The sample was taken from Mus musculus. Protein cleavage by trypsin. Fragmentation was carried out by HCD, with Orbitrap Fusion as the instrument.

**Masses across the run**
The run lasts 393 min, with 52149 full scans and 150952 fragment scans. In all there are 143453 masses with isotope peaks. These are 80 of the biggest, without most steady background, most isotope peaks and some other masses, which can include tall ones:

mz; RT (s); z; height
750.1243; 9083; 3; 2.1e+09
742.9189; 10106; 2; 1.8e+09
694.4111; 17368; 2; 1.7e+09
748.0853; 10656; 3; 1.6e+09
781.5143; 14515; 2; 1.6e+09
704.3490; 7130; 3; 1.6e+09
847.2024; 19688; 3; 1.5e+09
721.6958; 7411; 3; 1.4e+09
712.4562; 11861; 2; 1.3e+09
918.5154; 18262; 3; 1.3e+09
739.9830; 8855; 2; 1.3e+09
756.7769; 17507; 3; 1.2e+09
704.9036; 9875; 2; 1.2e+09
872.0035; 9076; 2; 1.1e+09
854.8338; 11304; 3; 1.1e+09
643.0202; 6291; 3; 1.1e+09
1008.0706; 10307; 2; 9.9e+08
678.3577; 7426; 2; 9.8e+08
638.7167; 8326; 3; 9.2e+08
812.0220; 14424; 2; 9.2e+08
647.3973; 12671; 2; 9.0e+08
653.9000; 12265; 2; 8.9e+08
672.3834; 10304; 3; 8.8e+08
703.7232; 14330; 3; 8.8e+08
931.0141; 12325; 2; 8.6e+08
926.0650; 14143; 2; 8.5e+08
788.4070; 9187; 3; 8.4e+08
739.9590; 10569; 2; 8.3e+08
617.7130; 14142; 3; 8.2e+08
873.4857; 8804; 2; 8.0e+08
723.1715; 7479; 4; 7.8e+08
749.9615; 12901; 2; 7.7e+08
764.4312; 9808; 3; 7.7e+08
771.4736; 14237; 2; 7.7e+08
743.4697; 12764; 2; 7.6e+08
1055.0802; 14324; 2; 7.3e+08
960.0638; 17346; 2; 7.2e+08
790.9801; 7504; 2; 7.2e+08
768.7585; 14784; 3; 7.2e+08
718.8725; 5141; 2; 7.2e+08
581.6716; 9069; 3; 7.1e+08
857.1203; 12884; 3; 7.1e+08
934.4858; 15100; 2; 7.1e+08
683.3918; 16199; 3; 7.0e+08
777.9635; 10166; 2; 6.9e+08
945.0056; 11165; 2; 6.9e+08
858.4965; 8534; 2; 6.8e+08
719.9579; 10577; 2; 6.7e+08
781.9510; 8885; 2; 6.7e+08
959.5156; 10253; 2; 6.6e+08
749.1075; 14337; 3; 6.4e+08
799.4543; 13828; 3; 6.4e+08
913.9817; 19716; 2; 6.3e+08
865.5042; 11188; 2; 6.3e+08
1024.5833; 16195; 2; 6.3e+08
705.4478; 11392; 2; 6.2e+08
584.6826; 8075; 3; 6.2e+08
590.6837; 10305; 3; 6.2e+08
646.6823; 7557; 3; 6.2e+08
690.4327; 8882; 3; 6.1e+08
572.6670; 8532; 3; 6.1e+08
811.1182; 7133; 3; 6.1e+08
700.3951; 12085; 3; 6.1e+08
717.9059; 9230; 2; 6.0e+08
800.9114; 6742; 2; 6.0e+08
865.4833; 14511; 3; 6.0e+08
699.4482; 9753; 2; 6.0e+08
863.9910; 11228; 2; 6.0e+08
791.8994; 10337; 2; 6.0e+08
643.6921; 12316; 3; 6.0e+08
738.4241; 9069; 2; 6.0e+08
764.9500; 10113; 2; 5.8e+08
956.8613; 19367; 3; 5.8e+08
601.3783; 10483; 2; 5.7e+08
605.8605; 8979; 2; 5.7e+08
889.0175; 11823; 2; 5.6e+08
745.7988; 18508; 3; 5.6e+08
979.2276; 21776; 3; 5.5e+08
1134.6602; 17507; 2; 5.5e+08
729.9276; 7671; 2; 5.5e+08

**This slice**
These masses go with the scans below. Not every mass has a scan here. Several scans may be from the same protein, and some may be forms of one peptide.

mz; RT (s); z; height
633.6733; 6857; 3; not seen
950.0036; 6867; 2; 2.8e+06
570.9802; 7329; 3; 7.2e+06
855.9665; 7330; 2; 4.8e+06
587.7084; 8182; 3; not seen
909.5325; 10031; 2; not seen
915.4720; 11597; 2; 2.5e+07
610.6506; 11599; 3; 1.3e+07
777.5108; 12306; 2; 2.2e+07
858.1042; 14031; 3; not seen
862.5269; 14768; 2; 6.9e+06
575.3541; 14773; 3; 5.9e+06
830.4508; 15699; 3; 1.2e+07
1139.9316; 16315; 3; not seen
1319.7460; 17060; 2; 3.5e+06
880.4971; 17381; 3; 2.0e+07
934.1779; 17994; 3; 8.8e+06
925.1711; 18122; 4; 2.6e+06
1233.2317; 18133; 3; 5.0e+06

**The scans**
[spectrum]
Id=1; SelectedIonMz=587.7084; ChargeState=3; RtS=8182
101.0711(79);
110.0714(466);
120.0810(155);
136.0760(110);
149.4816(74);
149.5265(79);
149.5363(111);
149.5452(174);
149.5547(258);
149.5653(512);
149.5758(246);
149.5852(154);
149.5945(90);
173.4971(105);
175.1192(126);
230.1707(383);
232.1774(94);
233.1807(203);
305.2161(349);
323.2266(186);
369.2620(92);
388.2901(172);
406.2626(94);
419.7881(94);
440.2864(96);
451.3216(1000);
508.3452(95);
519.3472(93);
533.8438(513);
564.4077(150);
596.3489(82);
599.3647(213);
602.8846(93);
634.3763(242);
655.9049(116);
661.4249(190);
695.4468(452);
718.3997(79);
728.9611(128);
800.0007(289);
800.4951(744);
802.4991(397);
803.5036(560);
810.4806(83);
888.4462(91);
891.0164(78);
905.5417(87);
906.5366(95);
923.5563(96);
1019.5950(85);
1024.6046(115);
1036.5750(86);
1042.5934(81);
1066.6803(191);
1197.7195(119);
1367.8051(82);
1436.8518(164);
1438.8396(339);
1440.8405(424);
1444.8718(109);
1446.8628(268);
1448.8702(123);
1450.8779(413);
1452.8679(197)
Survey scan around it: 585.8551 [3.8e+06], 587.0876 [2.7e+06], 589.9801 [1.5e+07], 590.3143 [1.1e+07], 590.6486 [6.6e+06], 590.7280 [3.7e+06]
Fragment annotation: 451.32 [y1] | 564.41 [y2] | 695.45 [y3] | 810.48 [y4] | 923.56 [y5] | 1024.60 [y6] | 369.26 [b1²⁺] | 419.79 [b2²⁺] | 1066.68 [b4] | 533.84 [b4²⁺] | 1197.72 [b5] | 599.36 [b5²⁺] | 655.90 [b6²⁺] | 905.54 [y5-H2O] | 906.54 [y5-NH3] | 305.22 [whole tag]
ID: (+304.21)-K(+304.21)TLDMIK(+304.21), almost certain, 99%
Protein: Endoplasmin (Hsp90b1, P08113)

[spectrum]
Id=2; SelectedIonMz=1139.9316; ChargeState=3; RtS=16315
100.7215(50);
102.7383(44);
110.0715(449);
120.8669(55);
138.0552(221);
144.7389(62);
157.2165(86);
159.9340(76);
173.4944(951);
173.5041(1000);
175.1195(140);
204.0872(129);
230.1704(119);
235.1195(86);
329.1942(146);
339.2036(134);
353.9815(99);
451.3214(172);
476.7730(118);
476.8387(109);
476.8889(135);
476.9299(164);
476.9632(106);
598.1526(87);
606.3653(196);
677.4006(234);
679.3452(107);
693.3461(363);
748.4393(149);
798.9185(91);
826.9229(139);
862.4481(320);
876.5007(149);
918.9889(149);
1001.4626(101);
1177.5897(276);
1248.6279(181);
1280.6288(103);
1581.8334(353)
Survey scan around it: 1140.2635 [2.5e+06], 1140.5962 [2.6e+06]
Fragment annotation: 175.12 [y1] | 329.19 [y3] | 1001.46 [y9] | 1581.83 [y15] | 606.37 [b3] | 677.40 [b4] | 748.44 [b5] | 876.50 [b6] | 1177.59 [b9] | 1248.63 [b10] | 693.35 [b11²⁺] | 826.92 [b14²⁺] | 862.45 [b15²⁺] | 918.99 [b16²⁺] | 235.12 [internal HP] | 339.20 [internal PLGA] | 110.07 [Imm-H]
ID: (+304.21)-MAVAAQEGDAHPLGALPVGTLINNVESEPGR, highly likely, 90%
Protein: Large ribosomal subunit protein uL2m (Mrpl2, Q9D773)

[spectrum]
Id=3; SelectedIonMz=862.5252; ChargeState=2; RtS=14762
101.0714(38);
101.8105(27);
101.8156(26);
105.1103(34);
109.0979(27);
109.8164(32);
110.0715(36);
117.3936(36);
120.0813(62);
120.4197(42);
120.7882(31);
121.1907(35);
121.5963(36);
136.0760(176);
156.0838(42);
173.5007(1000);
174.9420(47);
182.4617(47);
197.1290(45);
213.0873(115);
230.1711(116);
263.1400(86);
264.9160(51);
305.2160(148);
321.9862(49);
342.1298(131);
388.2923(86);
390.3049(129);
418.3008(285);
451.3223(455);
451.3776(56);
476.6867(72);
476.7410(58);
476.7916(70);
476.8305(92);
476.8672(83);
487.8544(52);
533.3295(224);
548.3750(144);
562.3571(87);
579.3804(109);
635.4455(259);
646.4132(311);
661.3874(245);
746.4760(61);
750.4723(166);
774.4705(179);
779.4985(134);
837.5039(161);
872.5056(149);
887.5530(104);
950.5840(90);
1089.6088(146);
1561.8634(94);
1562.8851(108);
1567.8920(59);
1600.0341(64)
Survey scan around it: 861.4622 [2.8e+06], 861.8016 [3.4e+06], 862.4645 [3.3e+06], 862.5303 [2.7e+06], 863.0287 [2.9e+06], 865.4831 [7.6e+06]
Fragment annotation: 451.32 [y1] | 635.45 [y3] | 750.47 [y4] | 837.50 [y5] | 950.58 [y6] | 418.30 [b1] | 661.39 [b3] | 774.47 [b4] | 887.55 [b5] | 1089.61 [b7] | 390.30 [a1] | 746.48 [a4] | 305.22 [whole tag]
ID: (+304.21)-INEILSN(+0.98)ALK(+304.21), almost certain, 99%
Protein: Heterogeneous nuclear ribonucleoprotein M (Hnrnpm, Q9D0E1)

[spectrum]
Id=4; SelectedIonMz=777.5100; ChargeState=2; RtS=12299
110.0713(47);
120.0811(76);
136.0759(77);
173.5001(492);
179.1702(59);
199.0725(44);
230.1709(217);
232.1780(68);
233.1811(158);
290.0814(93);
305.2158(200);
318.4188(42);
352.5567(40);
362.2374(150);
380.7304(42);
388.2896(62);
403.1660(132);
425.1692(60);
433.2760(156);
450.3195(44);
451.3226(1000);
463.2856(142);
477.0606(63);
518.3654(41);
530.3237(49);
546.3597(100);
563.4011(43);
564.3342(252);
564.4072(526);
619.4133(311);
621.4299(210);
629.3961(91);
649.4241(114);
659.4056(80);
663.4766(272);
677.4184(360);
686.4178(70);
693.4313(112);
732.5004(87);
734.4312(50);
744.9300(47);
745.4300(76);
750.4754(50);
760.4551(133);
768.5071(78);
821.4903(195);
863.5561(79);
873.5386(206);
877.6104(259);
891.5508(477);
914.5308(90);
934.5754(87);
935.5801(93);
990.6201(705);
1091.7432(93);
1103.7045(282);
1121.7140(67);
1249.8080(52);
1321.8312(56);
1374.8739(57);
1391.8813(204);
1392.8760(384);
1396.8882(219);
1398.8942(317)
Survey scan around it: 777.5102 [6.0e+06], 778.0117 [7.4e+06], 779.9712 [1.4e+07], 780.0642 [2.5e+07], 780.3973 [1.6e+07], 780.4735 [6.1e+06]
Fragment annotation: 451.32 [y1] | 564.41 [y2] | 663.48 [y3] | 877.61 [y5] | 1091.74 [y7] | 362.24 [b1] | 463.29 [b2] | 564.33 [b3] | 677.42 [b4] | 891.55 [b6] | 990.62 [b7] | 1103.70 [b8] | 659.41 [b4-H2O] | 760.46 [b5-H2O] | 873.54 [b6-H2O] | 649.42 [a4] | 863.56 [a6] | 768.51 [prec-H2O²⁺] | 305.22 [whole tag]
ID: (+304.21)-GTTITLVLK(+304.21), almost certain, 99%
Protein: Endoplasmin (Hsp90b1, P08113)

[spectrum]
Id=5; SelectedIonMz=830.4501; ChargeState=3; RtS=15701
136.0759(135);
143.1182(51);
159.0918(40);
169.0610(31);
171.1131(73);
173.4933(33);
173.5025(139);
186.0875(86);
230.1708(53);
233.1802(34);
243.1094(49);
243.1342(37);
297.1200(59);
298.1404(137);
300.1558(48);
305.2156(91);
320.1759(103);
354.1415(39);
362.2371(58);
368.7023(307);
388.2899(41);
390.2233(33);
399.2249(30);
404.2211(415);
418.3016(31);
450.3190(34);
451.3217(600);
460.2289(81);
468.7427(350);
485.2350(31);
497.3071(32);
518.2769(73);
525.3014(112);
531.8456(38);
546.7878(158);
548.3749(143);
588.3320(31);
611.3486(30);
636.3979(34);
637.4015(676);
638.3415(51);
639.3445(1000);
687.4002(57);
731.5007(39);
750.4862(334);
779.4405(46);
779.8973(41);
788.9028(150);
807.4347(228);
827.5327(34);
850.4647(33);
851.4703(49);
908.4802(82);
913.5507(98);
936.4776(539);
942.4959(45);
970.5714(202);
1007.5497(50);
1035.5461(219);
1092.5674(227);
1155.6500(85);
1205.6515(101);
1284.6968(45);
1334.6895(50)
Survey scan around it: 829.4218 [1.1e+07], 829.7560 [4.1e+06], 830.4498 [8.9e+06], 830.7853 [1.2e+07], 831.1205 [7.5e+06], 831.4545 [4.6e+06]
Fragment annotation: 451.32 [y1] | 637.40 [y2] | 750.49 [y3] | 913.55 [y4] | 970.57 [y5] | 1155.65 [y7] | 1284.70 [y8] | 362.24 [b1] | 525.30 [b2] | 639.34 [b3] | 807.43 [b5] | 936.48 [b6] | 1035.55 [b7] | 1092.57 [b8] | 1205.65 [b9] | 1334.69 [b10] | 497.31 [a2] | 611.35 [a3] | 779.44 [a5] | 908.48 [a6] | 1007.55 [a7] | 143.12 [internal GL-CO] | 171.11 [internal GL] | 186.09 [internal GQ] | 243.11 [internal GQG] | 243.13 [internal LE] | 298.14 [internal PAE] | 300.16 [internal AEV] | 399.22 [internal EVGL] | 136.08 [Imm-Y] | 159.09 [Imm-W] | 305.22 [whole tag]
ID: (+304.21)-GYNPAEVGLEGQGYLWK(+304.21), almost certain, 99%
Protein: Translation initiation factor eIF2B subunit epsilon (Eif2b5, Q8CHW4)

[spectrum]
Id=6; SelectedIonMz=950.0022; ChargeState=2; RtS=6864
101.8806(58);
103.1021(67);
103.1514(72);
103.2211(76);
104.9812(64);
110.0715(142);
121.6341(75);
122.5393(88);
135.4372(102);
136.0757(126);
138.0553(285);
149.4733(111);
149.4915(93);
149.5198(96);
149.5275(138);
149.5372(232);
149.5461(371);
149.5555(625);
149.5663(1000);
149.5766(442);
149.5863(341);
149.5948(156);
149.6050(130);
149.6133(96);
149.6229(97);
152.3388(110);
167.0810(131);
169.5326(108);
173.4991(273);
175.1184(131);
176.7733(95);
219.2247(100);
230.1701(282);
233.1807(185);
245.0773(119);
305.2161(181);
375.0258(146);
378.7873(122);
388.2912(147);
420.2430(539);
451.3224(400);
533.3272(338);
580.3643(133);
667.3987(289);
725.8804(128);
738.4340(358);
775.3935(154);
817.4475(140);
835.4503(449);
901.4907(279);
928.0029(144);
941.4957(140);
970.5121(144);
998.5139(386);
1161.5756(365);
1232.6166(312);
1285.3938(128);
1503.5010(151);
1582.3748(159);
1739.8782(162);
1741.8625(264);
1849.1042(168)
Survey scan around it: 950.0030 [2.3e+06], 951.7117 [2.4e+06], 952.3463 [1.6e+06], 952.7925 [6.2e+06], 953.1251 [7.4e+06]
Fragment annotation: 451.32 [y1] | 580.36 [y2] | 667.40 [y3] | 738.43 [y4] | 901.49 [y5] | 420.24 [b1] | 533.33 [b2] | 835.45 [b5] | 998.51 [b6] | 1161.58 [b7] | 1232.62 [b8] | 817.45 [b5-H2O] | 941.50 [prec-NH3²⁺] | 136.08 [Imm-Y] | 305.22 [whole tag]
ID: (+304.21)-DISTNYYASQ(+0.98)K(+304.21), almost certain, 99%
Protein: Endoplasmin (Hsp90b1, P08113)

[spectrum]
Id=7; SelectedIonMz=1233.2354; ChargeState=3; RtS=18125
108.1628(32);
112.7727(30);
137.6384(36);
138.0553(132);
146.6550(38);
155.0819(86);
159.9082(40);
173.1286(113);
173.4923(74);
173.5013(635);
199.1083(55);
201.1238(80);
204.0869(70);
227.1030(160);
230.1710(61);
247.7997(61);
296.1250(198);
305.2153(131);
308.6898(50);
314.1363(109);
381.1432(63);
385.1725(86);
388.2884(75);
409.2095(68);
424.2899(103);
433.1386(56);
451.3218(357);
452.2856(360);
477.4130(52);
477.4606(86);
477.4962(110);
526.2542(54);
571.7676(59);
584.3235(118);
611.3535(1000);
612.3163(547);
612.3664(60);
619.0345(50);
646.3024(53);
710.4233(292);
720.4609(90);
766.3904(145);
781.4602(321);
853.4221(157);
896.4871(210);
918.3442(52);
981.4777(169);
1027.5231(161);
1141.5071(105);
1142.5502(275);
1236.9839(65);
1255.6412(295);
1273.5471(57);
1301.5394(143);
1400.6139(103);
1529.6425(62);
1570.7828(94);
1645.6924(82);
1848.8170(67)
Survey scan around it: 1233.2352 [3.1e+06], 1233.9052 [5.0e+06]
Fragment annotation: 451.32 [y1] | 611.35 [y2] | 710.42 [y3] | 781.46 [y4] | 896.49 [y5] | 1027.52 [y6] | 1142.55 [y7] | 1255.64 [y8] | 1570.78 [y11] | 452.29 [b1] | 612.32 [b2] | 766.39 [b4] | 853.42 [b5] | 981.48 [b6] | 1141.51 [b7] | 1301.54 [b8] | 1400.61 [b9] | 1529.64 [b10] | 424.29 [a1] | 584.32 [a2] | 1273.55 [a8] | 155.08 [internal PG] | 173.13 [internal SI-CO] | 199.11 [internal PE-CO] | 201.12 [internal SI] | 227.10 [internal PE] | 296.13 [internal PES-H2O] | 314.14 [internal PES] | 433.14 [internal DMDA] | 305.22 [whole tag]
ID: (+304.21)-FC(+57.02)PGSQC(+57.02)C(+57.02)VEDGPESIDSIIDMDAVC(+57.02)K(+304.21), almost certain, 99%
Protein: Pyroglutamyl-peptidase 1 (Pgpep1, Q9ESW8)

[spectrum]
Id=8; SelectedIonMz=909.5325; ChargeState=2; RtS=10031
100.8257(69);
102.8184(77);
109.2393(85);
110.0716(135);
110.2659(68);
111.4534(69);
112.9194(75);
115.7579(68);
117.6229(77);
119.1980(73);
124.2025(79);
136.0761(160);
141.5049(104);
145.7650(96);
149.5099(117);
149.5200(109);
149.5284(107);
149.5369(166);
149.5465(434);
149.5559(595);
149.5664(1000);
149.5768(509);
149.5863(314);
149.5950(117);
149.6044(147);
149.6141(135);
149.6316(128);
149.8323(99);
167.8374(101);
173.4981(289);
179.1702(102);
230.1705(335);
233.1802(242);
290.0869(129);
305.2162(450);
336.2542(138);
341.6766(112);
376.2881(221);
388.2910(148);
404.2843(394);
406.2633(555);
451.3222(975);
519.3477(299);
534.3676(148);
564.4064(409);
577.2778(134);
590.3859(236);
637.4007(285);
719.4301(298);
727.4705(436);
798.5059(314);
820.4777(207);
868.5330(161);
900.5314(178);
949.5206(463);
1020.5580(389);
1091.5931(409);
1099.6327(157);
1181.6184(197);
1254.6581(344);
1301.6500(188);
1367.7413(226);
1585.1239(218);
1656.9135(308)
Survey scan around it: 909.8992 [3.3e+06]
Fragment annotation: 451.32 [y1] | 564.41 [y2] | 727.47 [y3] | 798.51 [y4] | 1099.63 [y7] | 406.26 [b1] | 519.35 [b2] | 590.39 [b3] | 719.43 [b4] | 820.48 [b5] | 949.52 [b6] | 1020.56 [b7] | 1091.59 [b8] | 1254.66 [b9] | 1367.74 [b10] | 900.53 [prec-H2O²⁺] | 136.08 [Imm-Y] | 305.22 [whole tag]
ID: (+304.21)-TIAETEAAYLK(+304.21), almost certain, 99%
Protein: Microtubule nucleation factor SSNA1 (Ssna1, Q9JJ94)

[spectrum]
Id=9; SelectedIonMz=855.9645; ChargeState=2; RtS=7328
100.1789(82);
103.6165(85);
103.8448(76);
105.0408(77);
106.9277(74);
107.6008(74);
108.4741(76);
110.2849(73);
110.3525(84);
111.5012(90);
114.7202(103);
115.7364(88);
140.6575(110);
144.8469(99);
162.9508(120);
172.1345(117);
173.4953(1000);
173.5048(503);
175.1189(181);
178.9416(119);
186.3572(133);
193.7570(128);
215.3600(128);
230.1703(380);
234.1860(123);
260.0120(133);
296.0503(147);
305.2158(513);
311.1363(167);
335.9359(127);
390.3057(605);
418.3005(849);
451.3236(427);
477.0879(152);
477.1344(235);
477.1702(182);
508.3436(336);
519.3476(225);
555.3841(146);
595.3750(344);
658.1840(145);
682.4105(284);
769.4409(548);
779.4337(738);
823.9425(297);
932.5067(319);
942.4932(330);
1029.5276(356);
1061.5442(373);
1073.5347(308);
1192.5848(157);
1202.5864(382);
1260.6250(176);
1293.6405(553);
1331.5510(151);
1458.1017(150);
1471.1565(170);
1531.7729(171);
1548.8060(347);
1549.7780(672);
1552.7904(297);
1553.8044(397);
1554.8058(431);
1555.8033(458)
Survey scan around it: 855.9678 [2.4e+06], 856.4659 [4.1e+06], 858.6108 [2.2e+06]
Fragment annotation: 451.32 [y1] | 508.34 [y2] | 595.38 [y3] | 682.41 [y4] | 769.44 [y5] | 932.51 [y6] | 1061.54 [y7] | 1192.58 [y8] | 1293.64 [y9] | 418.30 [b1] | 519.35 [b2] | 779.43 [b4] | 942.49 [b5] | 1029.53 [b6] | 1260.63 [b9] | 390.31 [a1] | 305.22 [whole tag]
ID: (+304.21)-ITMEYSSSGK(+304.21), almost certain, 99%
Protein: G-rich sequence factor 1 (Grsf1, Q8C5Q4)

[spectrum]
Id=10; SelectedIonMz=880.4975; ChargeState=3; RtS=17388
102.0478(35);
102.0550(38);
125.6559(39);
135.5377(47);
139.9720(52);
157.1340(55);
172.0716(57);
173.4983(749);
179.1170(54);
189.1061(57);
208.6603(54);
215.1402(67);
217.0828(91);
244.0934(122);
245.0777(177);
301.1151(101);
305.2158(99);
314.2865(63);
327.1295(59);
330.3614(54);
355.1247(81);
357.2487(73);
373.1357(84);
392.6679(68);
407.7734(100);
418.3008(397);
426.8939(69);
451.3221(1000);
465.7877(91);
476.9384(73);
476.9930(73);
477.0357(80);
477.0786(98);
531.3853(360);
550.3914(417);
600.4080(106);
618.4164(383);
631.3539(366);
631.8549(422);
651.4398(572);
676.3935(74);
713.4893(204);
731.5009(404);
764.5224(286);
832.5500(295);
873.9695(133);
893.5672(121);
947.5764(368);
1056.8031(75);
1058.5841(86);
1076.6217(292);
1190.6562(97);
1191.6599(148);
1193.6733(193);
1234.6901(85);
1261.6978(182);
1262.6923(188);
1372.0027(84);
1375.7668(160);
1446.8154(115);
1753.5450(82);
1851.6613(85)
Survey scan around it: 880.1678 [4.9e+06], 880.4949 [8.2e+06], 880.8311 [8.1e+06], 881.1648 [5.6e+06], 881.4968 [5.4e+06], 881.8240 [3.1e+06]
Fragment annotation: 451.32 [y1] | 550.39 [y2] | 651.44 [y3] | 764.52 [y4] | 893.57 [y5] | 1193.67 [y8] | 418.30 [b1] | 531.39 [b2] | 618.42 [b3] | 731.50 [b4] | 832.55 [b5] | 947.58 [b6] | 1076.62 [b7] | 1191.66 [b8] | 1262.69 [b9] | 1375.77 [b10] | 1446.82 [b11] | 600.41 [b3-H2O] | 713.49 [b4-H2O] | 1234.69 [a9] | 172.07 [internal GN] | 215.14 [internal LT] | 217.08 [internal TD] | 244.09 [internal NE] | 245.08 [internal DE] | 301.12 [internal GNE] | 355.12 [internal NEE-H2O] | 373.14 [internal NEE] | 102.06 [Imm-E] | 305.22 [whole tag]
ID: (+304.21)-LISLTDEN(+0.98)ALAGNEELTVK(+304.21), highly likely, 90%; else (+304.21)-LISLTDENALAGNEELTVK(+304.21) isolated at M+1, less likely, 5%
The 1 Da shift has two readings: isotope or deamidation.
Protein: Endoplasmin (Hsp90b1, P08113)

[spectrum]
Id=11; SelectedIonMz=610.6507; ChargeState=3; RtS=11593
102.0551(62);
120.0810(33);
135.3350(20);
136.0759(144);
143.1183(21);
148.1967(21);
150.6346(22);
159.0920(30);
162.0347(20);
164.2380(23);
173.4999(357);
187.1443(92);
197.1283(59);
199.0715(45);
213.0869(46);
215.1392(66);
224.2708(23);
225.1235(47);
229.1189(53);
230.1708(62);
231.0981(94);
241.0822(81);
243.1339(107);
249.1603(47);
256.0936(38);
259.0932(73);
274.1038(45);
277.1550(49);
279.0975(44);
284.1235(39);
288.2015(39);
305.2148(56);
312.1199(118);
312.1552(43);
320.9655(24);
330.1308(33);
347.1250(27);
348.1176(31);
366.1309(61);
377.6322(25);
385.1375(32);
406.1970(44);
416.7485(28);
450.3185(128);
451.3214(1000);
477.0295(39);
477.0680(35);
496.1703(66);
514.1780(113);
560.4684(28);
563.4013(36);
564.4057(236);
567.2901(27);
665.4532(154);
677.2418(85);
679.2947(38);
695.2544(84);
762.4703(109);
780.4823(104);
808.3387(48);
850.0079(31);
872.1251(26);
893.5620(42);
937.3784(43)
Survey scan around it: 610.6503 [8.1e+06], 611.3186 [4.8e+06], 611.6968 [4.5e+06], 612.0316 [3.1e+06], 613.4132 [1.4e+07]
Fragment annotation: 451.32 [y1] | 564.41 [y2] | 665.45 [y3] | 780.48 [y4] | 893.56 [y5] | 259.09 [b2] | 330.13 [b3] | 695.25 [b6] | 808.34 [b7] | 937.38 [b8] | 762.47 [y4-H2O] | 241.08 [b2-H2O] | 312.12 [b3-H2O] | 514.18 [b5-H2O] | 677.24 [b6-H2O] | 102.06 [a1] | 231.10 [a2] | 187.14 [internal TI-CO] | 197.13 [internal TI-H2O] | 215.14 [internal TI] | 225.12 [internal LE-H2O] | 229.12 [internal LD] | 243.13 [internal LE] | 249.16 [internal YL-CO] | 256.09 [internal ASD-H2O] | 274.10 [internal ASD] | 277.16 [internal YL] | 279.10 [internal DY] | 348.12 [internal SDY-H2O] | 366.13 [internal SDY] | 406.20 [internal YLE] | 136.08 [Imm-Y] | 305.21 [whole tag]
ID: EEASDYLELDTIK(+304.21), almost certain, 99%
Protein: Endoplasmin (Hsp90b1, P08113)

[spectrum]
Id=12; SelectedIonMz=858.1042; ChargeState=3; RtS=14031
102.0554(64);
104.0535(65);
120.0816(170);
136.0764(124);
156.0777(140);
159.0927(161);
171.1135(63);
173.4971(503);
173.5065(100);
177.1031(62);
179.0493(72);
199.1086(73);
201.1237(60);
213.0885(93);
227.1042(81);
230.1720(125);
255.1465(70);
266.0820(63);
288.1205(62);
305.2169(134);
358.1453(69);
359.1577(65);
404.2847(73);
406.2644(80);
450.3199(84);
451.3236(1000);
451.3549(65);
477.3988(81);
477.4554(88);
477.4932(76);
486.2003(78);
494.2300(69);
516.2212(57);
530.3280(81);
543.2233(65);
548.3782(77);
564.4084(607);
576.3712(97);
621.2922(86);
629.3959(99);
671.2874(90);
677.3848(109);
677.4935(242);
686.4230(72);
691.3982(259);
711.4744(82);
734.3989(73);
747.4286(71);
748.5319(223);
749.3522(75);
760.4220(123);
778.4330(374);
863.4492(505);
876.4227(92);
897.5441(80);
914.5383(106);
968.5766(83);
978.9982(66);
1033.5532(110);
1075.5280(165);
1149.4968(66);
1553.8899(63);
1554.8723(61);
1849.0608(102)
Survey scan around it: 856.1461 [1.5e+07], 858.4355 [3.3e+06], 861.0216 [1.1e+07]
Fragment annotation: 451.32 [y1] | 564.41 [y2] | 677.49 [y3] | 748.53 [y4] | 288.12 [b3] | 359.16 [b4] | 621.29 [b6] | 749.35 [b7] | 358.15 [internal PEM] | 543.22 [internal PEMAN] | 671.29 [internal PEMANQ] | 102.06 [Imm-E] | 104.05 [Imm-M] | 120.08 [Imm-F] | 136.08 [Imm-Y] | 305.22 [whole tag]
ID: TGEAYVQFEEPEMANQALLK(+304.21), highly likely, 90%
Protein: G-rich sequence factor 1 (Grsf1, Q8C5Q4)

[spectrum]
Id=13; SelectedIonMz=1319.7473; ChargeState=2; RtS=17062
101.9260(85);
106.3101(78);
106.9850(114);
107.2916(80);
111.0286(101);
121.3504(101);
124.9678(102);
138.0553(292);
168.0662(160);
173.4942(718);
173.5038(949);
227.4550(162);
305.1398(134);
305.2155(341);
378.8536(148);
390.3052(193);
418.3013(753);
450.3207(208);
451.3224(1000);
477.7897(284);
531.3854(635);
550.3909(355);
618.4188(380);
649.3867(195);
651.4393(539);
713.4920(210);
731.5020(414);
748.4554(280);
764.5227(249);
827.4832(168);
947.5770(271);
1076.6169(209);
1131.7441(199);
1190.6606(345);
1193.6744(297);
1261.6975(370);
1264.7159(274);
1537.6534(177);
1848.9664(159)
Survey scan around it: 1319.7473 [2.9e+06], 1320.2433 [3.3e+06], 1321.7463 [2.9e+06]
Compared with scan 10, this peptide measures about 0.99 Da lighter. Shared peaks include that scan's b4, b6, b7, y1, y2, y3, y4 and y8. Moved by the same mass: scan 10's b8 to 1190.66, b9 to 1261.70.
Fragment annotation: 451.32 [y1] | 550.39 [y2] | 651.44 [y3] | 764.52 [y4] | 1193.67 [y8] | 1264.72 [y9] | 418.30 [b1] | 531.39 [b2] | 618.42 [b3] | 731.50 [b4] | 947.58 [b6] | 1076.62 [b7] | 1190.66 [b8] | 1261.70 [b9] | 713.49 [b4-H2O] | 390.31 [a1] | 305.22 [whole tag]
ID: (+304.21)-LISLTDENALAGNEELTVK(+304.21), almost certain, 99%
Protein: Endoplasmin (Hsp90b1, P08113)

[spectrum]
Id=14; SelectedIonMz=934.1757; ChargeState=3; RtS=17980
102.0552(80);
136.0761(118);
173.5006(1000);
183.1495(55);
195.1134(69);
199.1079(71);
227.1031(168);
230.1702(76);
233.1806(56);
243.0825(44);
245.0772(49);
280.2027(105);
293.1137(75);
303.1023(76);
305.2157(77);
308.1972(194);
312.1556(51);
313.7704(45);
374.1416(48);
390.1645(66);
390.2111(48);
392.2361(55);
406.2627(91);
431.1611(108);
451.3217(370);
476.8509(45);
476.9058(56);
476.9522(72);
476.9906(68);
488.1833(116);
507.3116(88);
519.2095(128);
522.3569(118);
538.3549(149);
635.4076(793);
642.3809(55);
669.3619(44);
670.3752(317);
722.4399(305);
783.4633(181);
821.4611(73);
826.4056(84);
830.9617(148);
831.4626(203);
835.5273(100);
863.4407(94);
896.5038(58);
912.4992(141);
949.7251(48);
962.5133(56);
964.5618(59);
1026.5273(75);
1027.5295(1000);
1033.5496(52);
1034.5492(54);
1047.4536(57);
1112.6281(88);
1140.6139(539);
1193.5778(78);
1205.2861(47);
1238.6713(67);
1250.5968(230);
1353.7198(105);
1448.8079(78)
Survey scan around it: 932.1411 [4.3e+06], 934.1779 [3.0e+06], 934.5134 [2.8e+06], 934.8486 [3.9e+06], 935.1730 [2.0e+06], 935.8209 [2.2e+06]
Fragment annotation: 451.32 [y1] | 538.35 [y2] | 635.41 [y3] | 722.44 [y4] | 835.53 [y5] | 964.56 [y6] | 1353.72 [y9] | 830.96 [y12²⁺] | 406.26 [b1] | 507.31 [b2] | 670.38 [b3] | 783.46 [b4] | 912.50 [b5] | 1027.53 [b6] | 1140.61 [b7] | 1238.67 [y8-H2O] | 1448.81 [y10-H2O] | 642.38 [a3] | 195.11 [internal PP] | 199.11 [internal PE-CO] | 227.10 [internal PE] | 245.08 [internal ED] | 293.11 [internal EY] | 308.20 [internal LPP] | 390.16 [internal PEY] | 519.21 [internal PEYE] | 102.06 [Imm-E] | 136.08 [Imm-Y] | 305.22 [whole tag] | 831.46 [y12²⁺+i]
ID: (+304.21)-TTYLEDLPPLPEYELSPSK(+304.21), almost certain, 99%
Protein: G-rich sequence factor 1 (Grsf1, Q8C5Q4)

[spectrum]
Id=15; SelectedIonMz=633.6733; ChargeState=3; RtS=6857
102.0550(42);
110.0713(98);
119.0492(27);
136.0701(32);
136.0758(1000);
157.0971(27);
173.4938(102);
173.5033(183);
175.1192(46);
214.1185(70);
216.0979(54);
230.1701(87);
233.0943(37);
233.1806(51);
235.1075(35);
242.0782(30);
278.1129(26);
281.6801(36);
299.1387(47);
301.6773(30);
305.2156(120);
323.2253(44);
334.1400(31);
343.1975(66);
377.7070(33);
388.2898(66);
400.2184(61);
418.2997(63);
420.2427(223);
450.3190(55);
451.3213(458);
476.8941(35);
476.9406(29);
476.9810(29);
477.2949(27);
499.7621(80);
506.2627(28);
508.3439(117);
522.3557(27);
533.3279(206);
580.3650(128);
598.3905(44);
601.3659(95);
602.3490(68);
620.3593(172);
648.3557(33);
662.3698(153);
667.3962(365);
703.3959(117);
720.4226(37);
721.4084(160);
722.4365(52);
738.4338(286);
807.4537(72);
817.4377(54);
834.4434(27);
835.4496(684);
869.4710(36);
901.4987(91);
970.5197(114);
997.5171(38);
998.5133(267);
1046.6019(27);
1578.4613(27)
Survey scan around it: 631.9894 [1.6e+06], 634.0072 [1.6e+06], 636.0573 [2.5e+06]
Same neutral mass as scan 6, at another charge and at about the same time. Shared peaks include scan 6's b2, b5, b6, y1, y2, y3, y4 and y5.
Fragment annotation: 451.32 [y1] | 580.37 [y2] | 667.40 [y3] | 738.43 [y4] | 901.50 [y5] | 420.24 [b1] | 533.33 [b2] | 620.36 [b3] | 721.41 [b4] | 835.45 [b5] | 998.51 [b6] | 720.42 [y4-H2O] | 602.35 [b3-H2O] | 703.40 [b4-H2O] | 817.44 [b5-H2O] | 807.45 [a5] | 970.52 [a6] | 216.10 [internal TN] | 235.11 [internal YA] | 278.11 [internal NY] | 136.08 [Imm-Y] | 305.22 [whole tag]
ID: (+304.21)-DISTNYYASQ(+0.98)K(+304.21), almost certain, 99%
Protein: Endoplasmin (Hsp90b1, P08113)

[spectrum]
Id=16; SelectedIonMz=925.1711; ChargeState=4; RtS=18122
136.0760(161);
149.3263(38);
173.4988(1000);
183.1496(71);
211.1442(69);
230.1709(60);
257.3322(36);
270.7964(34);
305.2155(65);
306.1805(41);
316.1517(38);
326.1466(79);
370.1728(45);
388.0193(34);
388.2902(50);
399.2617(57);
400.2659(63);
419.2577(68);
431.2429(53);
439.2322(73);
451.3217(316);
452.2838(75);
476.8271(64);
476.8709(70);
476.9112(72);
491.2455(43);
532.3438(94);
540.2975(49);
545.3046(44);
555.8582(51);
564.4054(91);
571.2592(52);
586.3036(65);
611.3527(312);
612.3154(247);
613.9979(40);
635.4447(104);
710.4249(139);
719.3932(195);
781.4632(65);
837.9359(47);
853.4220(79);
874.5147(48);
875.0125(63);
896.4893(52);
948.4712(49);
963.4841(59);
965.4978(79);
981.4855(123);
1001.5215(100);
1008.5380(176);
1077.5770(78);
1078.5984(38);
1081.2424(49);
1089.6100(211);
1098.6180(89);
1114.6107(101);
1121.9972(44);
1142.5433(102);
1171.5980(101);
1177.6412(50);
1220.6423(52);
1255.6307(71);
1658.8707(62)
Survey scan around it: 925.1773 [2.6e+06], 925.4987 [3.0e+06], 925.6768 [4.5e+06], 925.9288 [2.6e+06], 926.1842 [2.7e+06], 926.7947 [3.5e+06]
The same neutral mass as scan 7, in a different charge state and at about the same time. Shared peaks include scan 7's b6, y1, y2, y3, y4, y5, y7 and y8.
Fragment annotation: 451.32 [y1] | 611.35 [y2] | 306.18 [y2²⁺] | 710.42 [y3] | 781.46 [y4] | 896.49 [y5] | 1142.54 [y7] | 1255.63 [y8] | 452.28 [b1] | 612.32 [b2] | 853.42 [b5] | 981.49 [b6] | 963.48 [b6-H2O] | 316.15 [internal SID] | 370.17 [internal PGSQ] | 305.22 [whole tag]
ID: (+304.21)-FC(+57.02)PGSQC(+57.02)C(+57.02)VEDGPESIDSIIDMDAVC(+57.02)K(+304.21), highly likely, 90%
Protein: Pyroglutamyl-peptidase 1 (Pgpep1, Q9ESW8)
Likely co-fragmented peptide: (+304.21)-IGEDPQGIPNNLMPYVSQVAIGR [z=3] - 719.39 [b4] | 1001.52 [b7] | 1089.61 [y10] | 1114.61 [b8] | 1220.64 [y11] | 1658.87 [y15]

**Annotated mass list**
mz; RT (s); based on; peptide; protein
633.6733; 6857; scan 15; (+304.21)-DISTNYYASQ(+0.98)K(+304.21); Hsp90b1
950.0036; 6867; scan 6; (+304.21)-DISTNYYASQ(+0.98)K(+304.21); Hsp90b1
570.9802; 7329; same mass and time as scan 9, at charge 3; (+304.21)-ITMEYSSSGK(+304.21); Grsf1
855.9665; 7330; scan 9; (+304.21)-ITMEYSSSGK(+304.21); Grsf1
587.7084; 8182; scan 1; (+304.21)-K(+304.21)TLDMIK(+304.21); Hsp90b1
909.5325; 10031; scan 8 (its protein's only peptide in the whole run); (+304.21)-TIAETEAAYLK(+304.21); Ssna1 (rests on one peptide)
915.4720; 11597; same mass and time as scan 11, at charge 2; EEASDYLELDTIK(+304.21); Hsp90b1
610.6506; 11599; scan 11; EEASDYLELDTIK(+304.21); Hsp90b1
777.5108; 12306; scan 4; (+304.21)-GTTITLVLK(+304.21); Hsp90b1
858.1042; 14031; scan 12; TGEAYVQFEEPEMANQALLK(+304.21); Grsf1
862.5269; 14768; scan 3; (+304.21)-INEILSN(+0.98)ALK(+304.21); Hnrnpm
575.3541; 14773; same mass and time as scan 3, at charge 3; (+304.21)-INEILSN(+0.98)ALK(+304.21); Hnrnpm
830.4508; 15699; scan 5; (+304.21)-GYNPAEVGLEGQGYLWK(+304.21); Eif2b5
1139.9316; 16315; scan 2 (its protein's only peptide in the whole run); (+304.21)-MAVAAQEGDAHPLGALPVGTLINNVESEPGR; Mrpl2 (rests on one peptide)
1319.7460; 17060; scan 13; (+304.21)-LISLTDENALAGNEELTVK(+304.21); Hsp90b1
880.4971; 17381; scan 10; (+304.21)-LISLTDEN(+0.98)ALAGNEELTVK(+304.21); Hsp90b1
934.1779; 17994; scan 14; (+304.21)-TTYLEDLPPLPEYELSPSK(+304.21); Grsf1
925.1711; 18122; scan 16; (+304.21)-FC(+57.02)PGSQC(+57.02)C(+57.02)VEDGPESIDSIIDMDAVC(+57.02)K(+304.21); Pgpep1
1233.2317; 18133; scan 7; (+304.21)-FC(+57.02)PGSQC(+57.02)C(+57.02)VEDGPESIDSIIDMDAVC(+57.02)K(+304.21); Pgpep1

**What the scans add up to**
- Scans 1, 4, 6, 10, 11, 13 and 15: 5 peptides of Endoplasmin (Hsp90b1, P08113). These scans cover residues 117-135, 244-265, 467-473 and 672-682 of its 802 residues.
- Scans 9, 12 and 14: 3 peptides of G-rich sequence factor 1 (Grsf1, Q8C5Q4). These scans cover residues 122-140, 289-308 and 428-437 of its 479 residues.